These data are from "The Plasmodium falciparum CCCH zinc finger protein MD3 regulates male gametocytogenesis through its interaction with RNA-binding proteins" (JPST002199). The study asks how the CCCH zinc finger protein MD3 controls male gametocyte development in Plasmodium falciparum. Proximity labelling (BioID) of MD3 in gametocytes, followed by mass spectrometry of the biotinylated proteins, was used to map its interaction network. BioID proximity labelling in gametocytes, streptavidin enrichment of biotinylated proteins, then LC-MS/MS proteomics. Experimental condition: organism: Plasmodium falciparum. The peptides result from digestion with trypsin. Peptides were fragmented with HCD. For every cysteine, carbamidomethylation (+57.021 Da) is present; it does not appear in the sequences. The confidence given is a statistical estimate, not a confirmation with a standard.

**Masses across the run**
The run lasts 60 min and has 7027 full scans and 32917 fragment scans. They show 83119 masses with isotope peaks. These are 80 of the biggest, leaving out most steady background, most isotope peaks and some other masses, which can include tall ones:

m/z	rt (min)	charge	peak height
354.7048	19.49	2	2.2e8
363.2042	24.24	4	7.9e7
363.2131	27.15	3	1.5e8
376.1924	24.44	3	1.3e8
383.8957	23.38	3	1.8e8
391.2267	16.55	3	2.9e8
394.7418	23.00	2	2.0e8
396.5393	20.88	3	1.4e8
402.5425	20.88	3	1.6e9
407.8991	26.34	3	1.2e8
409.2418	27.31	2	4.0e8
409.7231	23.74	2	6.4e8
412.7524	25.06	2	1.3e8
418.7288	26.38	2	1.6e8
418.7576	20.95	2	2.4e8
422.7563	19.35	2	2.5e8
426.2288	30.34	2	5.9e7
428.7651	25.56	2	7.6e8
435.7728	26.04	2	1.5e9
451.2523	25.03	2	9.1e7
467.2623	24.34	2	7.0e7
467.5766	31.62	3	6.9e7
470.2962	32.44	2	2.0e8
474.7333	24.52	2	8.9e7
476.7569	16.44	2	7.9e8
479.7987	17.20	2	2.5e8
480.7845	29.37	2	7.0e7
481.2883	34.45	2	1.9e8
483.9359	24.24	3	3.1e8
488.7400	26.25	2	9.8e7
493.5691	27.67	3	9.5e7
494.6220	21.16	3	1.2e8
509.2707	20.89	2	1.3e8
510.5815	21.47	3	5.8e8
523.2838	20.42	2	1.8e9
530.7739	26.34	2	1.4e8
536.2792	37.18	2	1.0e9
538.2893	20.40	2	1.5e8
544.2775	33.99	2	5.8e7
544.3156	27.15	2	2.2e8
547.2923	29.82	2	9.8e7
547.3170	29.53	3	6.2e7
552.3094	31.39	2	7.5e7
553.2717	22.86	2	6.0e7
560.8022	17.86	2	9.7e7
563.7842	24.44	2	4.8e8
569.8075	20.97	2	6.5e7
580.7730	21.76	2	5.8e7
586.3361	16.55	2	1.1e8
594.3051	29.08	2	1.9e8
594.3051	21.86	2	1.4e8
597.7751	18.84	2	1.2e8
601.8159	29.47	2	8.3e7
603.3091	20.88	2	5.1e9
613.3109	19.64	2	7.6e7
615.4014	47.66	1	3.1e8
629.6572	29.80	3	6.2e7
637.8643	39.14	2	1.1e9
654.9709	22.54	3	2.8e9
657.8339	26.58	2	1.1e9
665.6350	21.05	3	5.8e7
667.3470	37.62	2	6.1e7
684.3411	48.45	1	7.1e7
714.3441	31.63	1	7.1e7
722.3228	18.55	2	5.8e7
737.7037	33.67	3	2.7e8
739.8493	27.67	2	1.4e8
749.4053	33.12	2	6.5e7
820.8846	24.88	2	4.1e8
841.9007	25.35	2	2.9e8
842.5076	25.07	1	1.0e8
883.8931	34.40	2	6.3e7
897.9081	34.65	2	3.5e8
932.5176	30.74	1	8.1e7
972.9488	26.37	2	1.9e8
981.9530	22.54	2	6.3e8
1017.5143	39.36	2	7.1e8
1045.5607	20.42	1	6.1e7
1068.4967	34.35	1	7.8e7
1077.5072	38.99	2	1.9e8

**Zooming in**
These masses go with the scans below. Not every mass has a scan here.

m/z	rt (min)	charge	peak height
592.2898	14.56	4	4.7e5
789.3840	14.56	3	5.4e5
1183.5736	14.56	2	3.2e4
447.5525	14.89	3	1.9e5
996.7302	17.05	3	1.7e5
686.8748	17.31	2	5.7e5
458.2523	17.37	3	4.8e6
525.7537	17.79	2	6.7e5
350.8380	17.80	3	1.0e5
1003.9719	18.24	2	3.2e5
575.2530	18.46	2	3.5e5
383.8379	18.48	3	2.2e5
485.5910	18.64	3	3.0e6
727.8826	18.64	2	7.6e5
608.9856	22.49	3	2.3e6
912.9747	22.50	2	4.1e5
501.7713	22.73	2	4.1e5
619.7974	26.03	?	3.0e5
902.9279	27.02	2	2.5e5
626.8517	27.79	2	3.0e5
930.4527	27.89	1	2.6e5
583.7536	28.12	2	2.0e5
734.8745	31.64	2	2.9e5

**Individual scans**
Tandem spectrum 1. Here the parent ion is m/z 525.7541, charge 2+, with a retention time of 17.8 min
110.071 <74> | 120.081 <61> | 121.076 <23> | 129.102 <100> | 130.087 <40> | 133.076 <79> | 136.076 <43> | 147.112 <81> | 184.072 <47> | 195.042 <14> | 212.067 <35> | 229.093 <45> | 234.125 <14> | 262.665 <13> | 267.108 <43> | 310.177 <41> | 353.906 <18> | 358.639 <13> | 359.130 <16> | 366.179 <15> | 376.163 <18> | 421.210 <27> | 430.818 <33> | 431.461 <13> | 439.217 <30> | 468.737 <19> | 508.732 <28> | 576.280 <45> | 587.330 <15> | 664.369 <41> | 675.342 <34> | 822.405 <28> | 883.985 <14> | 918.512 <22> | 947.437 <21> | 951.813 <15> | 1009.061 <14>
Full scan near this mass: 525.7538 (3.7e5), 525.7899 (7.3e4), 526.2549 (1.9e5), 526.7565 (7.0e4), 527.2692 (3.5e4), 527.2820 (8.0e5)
Leading candidate: NNFVHEYK
Conf.: near certain
Other possibilities: none
Fragment matches: 110.07 imm. H; 120.08 imm. F; 129.10 y(1)-H2O+; 130.09 y(1)-NH3+; 136.08 imm. Y; 147.11 y(1)+; 212.07 b(2)-NH3+; 229.09 b(2)+; 267.11 HE internal; 310.18 y(2)+; 359.13 b(3)-NH3+; 366.18 VHE internal; 376.16 b(3)+; 421.21 y(3)-H2O+; 439.22 y(3)+; 468.74 y(7)++; 576.28 y(4)+; 675.34 y(5)+; 822.41 y(6)+

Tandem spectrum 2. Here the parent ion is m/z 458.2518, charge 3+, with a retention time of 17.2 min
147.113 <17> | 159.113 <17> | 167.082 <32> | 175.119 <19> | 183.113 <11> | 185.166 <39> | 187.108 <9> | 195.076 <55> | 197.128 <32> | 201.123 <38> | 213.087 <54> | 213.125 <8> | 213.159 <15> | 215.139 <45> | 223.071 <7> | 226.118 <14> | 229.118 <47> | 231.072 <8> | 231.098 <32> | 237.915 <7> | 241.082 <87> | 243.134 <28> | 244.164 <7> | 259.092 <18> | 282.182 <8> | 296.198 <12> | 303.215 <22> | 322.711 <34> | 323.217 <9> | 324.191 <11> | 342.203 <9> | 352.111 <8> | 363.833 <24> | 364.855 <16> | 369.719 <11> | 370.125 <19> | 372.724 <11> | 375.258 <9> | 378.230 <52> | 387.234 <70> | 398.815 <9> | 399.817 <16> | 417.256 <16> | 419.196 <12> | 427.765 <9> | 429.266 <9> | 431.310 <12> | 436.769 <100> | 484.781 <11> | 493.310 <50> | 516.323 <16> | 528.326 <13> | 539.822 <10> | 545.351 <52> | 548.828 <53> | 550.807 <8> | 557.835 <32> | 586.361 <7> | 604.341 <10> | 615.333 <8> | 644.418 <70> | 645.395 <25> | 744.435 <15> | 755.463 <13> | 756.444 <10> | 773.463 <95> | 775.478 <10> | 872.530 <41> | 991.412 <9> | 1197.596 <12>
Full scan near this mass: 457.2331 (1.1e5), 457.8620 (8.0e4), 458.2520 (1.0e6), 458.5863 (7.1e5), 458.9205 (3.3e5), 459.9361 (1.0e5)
Leading candidate: EEELVEVNKRK
Conf.: near certain
Other possibilities: none
Fragment matches: 147.11 y(1)+; 185.17 LV-CO internal; 201.12 VE-CO internal; 213.16 LV internal; 215.14 EL-CO internal; 229.12 VE internal; 231.10 a(2)+; 241.08 b(2)-H2O+; 243.13 EL internal; 259.09 b(2)+; 303.22 y(2)+; 322.71 y(5)++; 324.19 ELV-H2O internal; 342.20 ELV internal; 370.13 b(3)-H2O+; 378.23 y(6)-H2O++; 387.23 y(6)++; 427.77 y(7)-H2O++; 431.31 y(3)+; 436.77 y(7)++; 493.31 y(8)++; 528.33 y(4)-NH3+; 545.35 y(4)+; 548.83 y(9)-H2O++; 557.84 y(9)++; 644.42 y(5)+; 756.44 y(6)-NH3+; 773.46 y(6)+; 872.53 y(7)+

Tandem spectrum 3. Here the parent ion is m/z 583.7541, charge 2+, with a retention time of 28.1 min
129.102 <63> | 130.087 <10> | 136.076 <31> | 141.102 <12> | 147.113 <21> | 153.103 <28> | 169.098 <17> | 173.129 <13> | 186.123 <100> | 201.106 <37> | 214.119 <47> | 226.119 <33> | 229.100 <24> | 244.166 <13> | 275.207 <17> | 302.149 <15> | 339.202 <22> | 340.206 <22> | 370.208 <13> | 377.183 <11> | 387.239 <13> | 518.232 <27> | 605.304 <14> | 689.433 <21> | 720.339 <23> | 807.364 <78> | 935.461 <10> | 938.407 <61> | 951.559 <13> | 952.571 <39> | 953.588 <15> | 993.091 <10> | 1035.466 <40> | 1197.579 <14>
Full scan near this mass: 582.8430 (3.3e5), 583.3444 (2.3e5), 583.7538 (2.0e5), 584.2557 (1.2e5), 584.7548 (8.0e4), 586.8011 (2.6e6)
Leading candidate: MPMSDEMLGR
Conf.: near certain
Other possibilities: none
Fragment matches: 201.11 a(2)+; 229.10 b(2)+; 518.23 y(9)++; 605.30 y(5)+; 720.34 y(6)+; 807.36 y(7)+; 938.41 y(8)+; 1035.47 y(9)+

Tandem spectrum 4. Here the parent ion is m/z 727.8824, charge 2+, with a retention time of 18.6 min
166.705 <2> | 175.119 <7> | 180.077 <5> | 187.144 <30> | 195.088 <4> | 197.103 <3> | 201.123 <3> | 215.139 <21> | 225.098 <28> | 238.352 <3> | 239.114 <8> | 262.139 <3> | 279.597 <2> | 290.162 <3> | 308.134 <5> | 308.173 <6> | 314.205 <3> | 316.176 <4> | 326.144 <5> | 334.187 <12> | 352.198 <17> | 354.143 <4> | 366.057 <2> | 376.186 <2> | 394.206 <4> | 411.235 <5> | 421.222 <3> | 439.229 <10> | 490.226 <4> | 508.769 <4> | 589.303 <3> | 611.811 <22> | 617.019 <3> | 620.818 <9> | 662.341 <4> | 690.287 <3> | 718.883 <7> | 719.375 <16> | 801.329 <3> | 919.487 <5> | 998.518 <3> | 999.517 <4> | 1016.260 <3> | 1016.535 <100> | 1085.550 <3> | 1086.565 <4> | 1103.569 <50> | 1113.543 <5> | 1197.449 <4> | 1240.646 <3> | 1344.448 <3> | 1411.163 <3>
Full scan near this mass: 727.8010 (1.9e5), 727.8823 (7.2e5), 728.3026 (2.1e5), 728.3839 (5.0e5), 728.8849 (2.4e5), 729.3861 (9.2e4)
Leading candidate: ITHSPTVSQVTER
Conf.: near certain
Other possibilities: none
Fragment matches: 175.12 y(1)+; 187.14 a(2)+; 197.10 HS-CO internal; 201.12 TV internal; 215.14 b(2)+; 225.10 HS internal; 239.11 TH internal; 308.13 THS-H2O internal; 326.14 THS internal; 334.19 b(3)-H2O+; 352.20 b(3)+; 411.24 a(4)+; 421.22 b(4)-H2O+; 439.23 b(4)+; 508.77 y(9)++; 611.81 y(11)-H2O++; 620.82 y(11)++; 662.34 y(12)-H2O++; 718.88 precursor-H2O++; 719.38 y(6)+; 919.49 y(8)+; 998.52 y(9)-H2O+; 999.52 y(9)-NH3+; 1016.54 y(9)+; 1085.55 y(10)-H2O+; 1103.57 y(10)+

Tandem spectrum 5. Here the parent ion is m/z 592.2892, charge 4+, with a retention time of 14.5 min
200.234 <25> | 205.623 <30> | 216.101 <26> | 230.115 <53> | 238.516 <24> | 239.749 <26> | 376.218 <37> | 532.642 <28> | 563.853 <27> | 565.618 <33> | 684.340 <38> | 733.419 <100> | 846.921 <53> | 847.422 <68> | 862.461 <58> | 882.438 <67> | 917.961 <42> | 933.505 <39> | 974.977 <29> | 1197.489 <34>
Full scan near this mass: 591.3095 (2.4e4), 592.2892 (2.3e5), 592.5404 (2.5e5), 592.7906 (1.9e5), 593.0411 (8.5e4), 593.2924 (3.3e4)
Leading candidate: TGASTNAATNKGQCAAEGATKGATK
Conf.: very likely
Other possibilities: none
Fragment matches: 230.12 b(3)+; 376.22 y(4)+; 733.42 y(8)+; 846.92 y(17)++; 847.42 y(17)++ isotope; 862.46 y(9)+; 882.44 y(18)++; 917.96 y(19)++; 933.51 y(10)+; 974.98 y(20)++

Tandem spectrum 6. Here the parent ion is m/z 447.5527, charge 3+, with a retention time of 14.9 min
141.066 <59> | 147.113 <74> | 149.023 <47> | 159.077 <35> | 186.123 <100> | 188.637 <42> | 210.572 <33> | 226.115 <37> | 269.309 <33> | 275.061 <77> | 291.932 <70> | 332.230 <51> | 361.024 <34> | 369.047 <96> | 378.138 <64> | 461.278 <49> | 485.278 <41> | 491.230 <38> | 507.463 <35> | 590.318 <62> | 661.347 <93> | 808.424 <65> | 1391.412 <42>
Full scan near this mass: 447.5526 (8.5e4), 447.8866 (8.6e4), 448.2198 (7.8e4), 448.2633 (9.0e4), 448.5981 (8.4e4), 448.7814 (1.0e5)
Leading candidate: none found

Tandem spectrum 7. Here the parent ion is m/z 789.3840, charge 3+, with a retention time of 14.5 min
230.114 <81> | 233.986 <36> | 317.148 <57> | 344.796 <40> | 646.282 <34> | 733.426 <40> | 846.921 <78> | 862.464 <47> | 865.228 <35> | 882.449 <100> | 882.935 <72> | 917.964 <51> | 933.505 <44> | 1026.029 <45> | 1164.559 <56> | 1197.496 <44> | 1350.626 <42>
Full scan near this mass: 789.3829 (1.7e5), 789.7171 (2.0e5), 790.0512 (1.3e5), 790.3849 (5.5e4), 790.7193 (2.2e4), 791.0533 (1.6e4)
The same neutral mass as scan 5, in a different charge state and at about the same time. Shared peaks include that scan's b(3)+, y(8)+, y(9)+, y(10)+, y(17)++, y(18)++ and y(19)++.
Leading candidate: TGASTNAATNKGQCAAEGATKGATK
Conf.: very likely
Other possibilities: none
Fragment matches: 230.11 b(3)+; 317.15 b(4)+; 733.43 y(8)+; 846.92 y(17)++; 862.46 y(9)+; 882.45 y(18)++; 917.96 y(19)++; 933.51 y(10)+; 1164.56 y(12)+

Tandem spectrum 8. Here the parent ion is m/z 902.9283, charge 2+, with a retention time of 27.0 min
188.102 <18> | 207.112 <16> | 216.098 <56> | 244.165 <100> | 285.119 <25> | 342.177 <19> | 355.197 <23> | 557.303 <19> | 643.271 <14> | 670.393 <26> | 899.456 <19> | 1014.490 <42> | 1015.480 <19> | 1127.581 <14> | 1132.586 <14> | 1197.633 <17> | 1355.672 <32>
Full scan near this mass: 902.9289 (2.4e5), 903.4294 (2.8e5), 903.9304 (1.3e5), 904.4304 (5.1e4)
Leading candidate: NTSFNNLDNDINAQPK
Conf.: near certain
Other possibilities: none
Fragment matches: 188.10 a(2)+; 216.10 b(2)+; 244.17 y(2)+; 285.12 b(3)-H2O+; 342.18 NNL internal; 355.20 y(3)-NH3+; 557.30 y(5)+; 670.39 y(6)+; 899.46 y(8)+; 1014.49 y(9)+; 1127.58 y(10)+; 1355.67 y(12)+

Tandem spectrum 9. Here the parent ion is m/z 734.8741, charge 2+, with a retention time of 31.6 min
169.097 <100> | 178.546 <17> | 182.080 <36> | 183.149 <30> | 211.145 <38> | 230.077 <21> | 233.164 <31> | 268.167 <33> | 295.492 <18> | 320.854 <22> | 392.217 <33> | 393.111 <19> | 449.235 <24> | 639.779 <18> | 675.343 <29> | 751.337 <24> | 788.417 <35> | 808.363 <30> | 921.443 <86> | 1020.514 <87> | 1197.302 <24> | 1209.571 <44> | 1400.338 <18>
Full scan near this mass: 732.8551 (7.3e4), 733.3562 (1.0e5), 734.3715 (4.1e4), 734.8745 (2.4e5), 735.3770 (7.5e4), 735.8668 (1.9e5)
Leading candidate: VEAADHQGIVPAVY
Conf.: very likely
Other possibilities: none
Fragment matches: 182.08 y(1)+; 268.17 VPA internal; 449.24 y(4)+; 751.34 b(7)+; 808.36 b(8)+; 921.44 b(9)+; 1020.51 b(10)+

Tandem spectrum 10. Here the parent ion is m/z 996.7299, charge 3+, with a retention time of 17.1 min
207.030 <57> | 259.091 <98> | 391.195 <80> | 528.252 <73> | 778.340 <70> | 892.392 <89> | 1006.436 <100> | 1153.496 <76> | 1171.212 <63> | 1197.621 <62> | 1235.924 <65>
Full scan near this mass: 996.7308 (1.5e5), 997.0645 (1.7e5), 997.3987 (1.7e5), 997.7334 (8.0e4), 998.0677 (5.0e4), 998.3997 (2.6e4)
Leading candidate: EEMSNNNNNNNSSSNGGAFNNSYHESR
Conf.: very likely
Other possibilities: none
Fragment matches: 259.09 b(2)+; 391.20 y(3)+; 528.25 y(4)+; 778.34 y(6)+; 892.39 y(7)+; 1006.44 y(8)+; 1153.50 y(9)+

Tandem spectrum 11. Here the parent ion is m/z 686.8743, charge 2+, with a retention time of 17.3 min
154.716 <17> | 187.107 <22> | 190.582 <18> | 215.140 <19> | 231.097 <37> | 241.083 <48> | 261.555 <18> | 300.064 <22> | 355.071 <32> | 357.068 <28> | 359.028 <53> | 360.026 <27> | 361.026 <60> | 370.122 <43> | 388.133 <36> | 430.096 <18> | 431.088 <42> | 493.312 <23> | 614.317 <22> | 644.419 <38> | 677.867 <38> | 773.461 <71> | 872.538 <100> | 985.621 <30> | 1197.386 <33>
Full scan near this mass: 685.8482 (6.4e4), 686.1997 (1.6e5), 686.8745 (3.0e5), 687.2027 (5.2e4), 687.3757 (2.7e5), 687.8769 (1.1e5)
The same neutral mass as scan 2, in a different charge state and at about the same time. The peaks in common include scan 2's y(5)+, y(6)+, y(7)+ and y(8)++.
Leading candidate: EEELVEVNKRK
Conf.: very likely
Other possibilities: none
Fragment matches: 231.10 a(2)+; 241.08 b(2)-H2O+; 370.12 b(3)-H2O+; 388.13 b(3)+; 493.31 y(8)++; 644.42 y(5)+; 677.87 precursor-H2O++; 773.46 y(6)+; 872.54 y(7)+; 985.62 y(8)+

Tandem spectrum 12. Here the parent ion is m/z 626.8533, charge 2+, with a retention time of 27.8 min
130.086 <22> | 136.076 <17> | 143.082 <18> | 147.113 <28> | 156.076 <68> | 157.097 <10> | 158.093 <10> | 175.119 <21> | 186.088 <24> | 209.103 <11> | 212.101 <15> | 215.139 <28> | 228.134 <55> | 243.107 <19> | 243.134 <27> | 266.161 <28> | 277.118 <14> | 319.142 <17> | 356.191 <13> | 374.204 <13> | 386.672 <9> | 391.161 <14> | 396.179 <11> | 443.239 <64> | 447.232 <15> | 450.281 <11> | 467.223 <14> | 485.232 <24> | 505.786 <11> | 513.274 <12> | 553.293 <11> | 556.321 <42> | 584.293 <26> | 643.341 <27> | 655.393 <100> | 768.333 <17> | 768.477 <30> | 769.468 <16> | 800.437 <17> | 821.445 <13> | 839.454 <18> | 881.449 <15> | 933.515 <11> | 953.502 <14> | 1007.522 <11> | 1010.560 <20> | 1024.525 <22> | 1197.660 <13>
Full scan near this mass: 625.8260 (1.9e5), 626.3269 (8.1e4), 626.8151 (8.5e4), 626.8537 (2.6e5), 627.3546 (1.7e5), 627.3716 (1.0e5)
Leading candidate: LENQIVLPNGR
Conf.: near certain
Other possibilities: none
Fragment matches: 158.09 y(1)-NH3+; 175.12 y(1)+; 215.14 a(2)+; 243.13 b(2)+; 356.19 NQI internal; 443.24 y(4)+; 467.22 b(4)-H2O+; 485.23 b(4)+; 505.79 y(9)++; 556.32 y(5)+; 655.39 y(6)+; 768.48 y(7)+; 1010.56 y(9)+

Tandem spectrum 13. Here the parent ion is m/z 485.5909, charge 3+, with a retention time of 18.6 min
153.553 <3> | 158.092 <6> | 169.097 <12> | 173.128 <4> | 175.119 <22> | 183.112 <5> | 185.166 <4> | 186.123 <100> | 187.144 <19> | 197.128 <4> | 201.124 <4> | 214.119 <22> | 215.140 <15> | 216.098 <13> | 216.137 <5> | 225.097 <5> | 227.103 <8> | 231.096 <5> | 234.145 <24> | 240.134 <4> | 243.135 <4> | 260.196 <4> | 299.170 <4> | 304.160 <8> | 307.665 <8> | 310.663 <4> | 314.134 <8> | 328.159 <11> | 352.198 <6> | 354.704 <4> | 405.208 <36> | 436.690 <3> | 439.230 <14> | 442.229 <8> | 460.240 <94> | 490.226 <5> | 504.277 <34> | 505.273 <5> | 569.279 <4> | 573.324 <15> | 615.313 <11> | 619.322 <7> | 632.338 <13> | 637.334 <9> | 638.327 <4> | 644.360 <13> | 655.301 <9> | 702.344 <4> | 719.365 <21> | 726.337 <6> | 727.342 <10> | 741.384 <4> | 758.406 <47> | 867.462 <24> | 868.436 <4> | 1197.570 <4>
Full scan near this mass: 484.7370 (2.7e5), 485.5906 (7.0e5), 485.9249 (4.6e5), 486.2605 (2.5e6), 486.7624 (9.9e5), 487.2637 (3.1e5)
The same neutral mass as scan 4, in a different charge state and at about the same time. Recurring here: that scan's b(2)+, b(3)+, b(4)+, y(1)+ and y(6)+.
Leading candidate: ITHSPTVSQVTER
Conf.: near certain
Other possibilities: none
Fragment matches: 158.09 y(1)-NH3+; 173.13 TV-CO internal; 175.12 y(1)+; 183.11 TV-H2O internal; 187.14 a(2)+; 197.13 b(2)-H2O+; 201.12 TV internal; 215.14 b(2)+; 216.10 SQ internal; 225.10 HS internal; 231.10 TE internal; 304.16 y(2)+; 307.67 y(5)-H2O++; 352.20 b(3)+; 405.21 y(3)+; 439.23 b(4)+; 460.24 y(8)++; 504.28 y(4)+; 615.31 y(5)-NH3+; 619.32 b(6)-H2O+; 632.34 y(5)+; 637.33 b(6)+; 702.34 y(6)-NH3+; 719.37 y(6)+
Likely co-fragmented peptide: NVNALPESK, 2+, precursor 486.26. Ions: 214.12 b(2)+; 234.15 y(2)+; 328.16 b(3)+; 573.32 y(5)+; 644.36 y(6)+; 758.41 y(7)+

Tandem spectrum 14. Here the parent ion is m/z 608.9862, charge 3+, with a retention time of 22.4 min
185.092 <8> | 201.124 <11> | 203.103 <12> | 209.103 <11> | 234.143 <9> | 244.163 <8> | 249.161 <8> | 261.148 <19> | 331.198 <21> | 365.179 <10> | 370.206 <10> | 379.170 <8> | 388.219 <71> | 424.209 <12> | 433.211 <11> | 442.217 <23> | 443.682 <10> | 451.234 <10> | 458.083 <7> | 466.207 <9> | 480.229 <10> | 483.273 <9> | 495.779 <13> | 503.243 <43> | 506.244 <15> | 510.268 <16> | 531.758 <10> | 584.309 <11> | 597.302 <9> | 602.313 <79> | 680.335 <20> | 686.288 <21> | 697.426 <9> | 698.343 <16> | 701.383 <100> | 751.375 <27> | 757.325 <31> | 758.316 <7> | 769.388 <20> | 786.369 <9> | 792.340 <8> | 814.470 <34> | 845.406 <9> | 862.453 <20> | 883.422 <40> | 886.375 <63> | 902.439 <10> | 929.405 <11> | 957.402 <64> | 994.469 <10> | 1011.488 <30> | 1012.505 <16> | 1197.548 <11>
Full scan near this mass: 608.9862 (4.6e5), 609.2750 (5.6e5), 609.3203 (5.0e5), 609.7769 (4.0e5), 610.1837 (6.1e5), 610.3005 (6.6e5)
Leading candidate: TTVHASTANQLVVDGPSK
Conf.: near certain
Other possibilities: none
Fragment matches: 185.09 b(2)-H2O+; 201.12 TV internal; 203.10 b(2)+; 209.10 HA internal; 234.14 y(2)+; 331.20 y(3)+; 370.21 y(4)-H2O+; 388.22 y(4)+; 433.21 b(9)-H2O++; 442.22 b(9)++; 503.24 y(5)+; 506.24 b(10)++; 510.27 b(5)+; 584.31 y(6)-H2O+; 597.30 b(6)+; 602.31 y(6)+; 680.34 b(7)-H2O+; 698.34 b(7)+; 701.38 y(7)+; 751.38 b(8)-H2O+; 769.39 b(8)+; 814.47 y(8)+; 862.45 y(17)++; 883.42 b(9)+; 994.47 b(10)-NH3+; 1011.49 b(10)+

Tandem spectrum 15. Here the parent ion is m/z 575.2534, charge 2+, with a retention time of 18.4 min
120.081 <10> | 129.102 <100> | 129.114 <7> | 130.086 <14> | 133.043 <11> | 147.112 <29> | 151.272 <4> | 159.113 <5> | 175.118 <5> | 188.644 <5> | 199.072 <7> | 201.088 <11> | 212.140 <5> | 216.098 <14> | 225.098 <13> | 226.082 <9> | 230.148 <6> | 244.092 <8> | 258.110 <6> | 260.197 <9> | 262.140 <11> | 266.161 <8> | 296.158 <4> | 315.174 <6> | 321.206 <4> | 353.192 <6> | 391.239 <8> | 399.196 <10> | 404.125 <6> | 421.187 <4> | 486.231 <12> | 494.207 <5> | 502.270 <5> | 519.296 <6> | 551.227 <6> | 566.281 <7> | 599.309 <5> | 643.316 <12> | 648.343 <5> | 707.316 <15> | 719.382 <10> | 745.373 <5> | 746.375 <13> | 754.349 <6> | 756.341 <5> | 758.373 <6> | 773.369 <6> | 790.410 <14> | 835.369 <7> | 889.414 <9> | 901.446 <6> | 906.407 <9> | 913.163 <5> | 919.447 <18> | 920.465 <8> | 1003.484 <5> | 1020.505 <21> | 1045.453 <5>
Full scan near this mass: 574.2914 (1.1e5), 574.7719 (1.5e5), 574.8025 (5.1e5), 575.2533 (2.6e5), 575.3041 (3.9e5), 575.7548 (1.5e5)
Leading candidate: NECFLSHKD
Conf.: near certain
Other possibilities: none
Fragment matches: 120.08 imm. F; 133.04 imm. C(cam); 216.10 a(2)+; 226.08 b(2)-H2O+; 244.09 b(2)+; 262.14 y(2)+; 399.20 y(3)+; 404.13 b(3)+; 486.23 y(4)+; 599.31 y(5)+; 746.38 y(6)+; 906.41 y(7)+

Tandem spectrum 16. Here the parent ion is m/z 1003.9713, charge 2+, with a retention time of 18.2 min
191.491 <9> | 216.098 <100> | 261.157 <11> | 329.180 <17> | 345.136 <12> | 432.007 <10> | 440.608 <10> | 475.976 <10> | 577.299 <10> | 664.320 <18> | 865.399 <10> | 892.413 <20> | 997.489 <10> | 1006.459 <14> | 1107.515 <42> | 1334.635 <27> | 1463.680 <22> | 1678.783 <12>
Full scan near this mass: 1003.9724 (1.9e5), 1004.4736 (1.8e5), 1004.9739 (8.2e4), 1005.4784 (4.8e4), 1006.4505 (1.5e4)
Leading candidate: TNISQENITNNNSTTNNK
Conf.: near certain
Other possibilities: none
Fragment matches: 216.10 b(2)+; 261.16 y(2)+; 329.18 b(3)+; 577.30 y(5)+; 664.32 y(6)+; 892.41 y(8)+; 1006.46 y(9)+; 1107.52 y(10)+; 1334.64 y(12)+; 1463.68 y(13)+; 1678.78 y(15)+

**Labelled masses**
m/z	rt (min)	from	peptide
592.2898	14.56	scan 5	TGASTNAATNKGQCAAEGATKGATK
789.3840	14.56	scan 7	TGASTNAATNKGQCAAEGATKGATK
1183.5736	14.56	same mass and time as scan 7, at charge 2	TGASTNAATNKGQCAAEGATKGATK
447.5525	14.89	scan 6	no label
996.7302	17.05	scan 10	EEMSNNNNNNNSSSNGGAFNNSYHESR
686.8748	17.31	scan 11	EEELVEVNKRK
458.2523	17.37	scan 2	EEELVEVNKRK
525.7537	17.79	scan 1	NNFVHEYK
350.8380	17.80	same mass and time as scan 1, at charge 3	NNFVHEYK
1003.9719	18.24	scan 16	TNISQENITNNNSTTNNK
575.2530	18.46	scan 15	NECFLSHKD
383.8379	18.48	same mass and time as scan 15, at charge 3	NECFLSHKD
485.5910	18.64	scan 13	ITHSPTVSQVTER
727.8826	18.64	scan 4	ITHSPTVSQVTER
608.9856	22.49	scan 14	TTVHASTANQLVVDGPSK
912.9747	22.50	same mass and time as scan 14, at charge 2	TTVHASTANQLVVDGPSK
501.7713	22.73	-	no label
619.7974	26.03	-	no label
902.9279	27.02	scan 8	NTSFNNLDNDINAQPK
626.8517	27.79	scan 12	LENQIVLPNGR
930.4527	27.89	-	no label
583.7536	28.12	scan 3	MPMSDEMLGR
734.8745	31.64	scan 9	VEAADHQGIVPAVY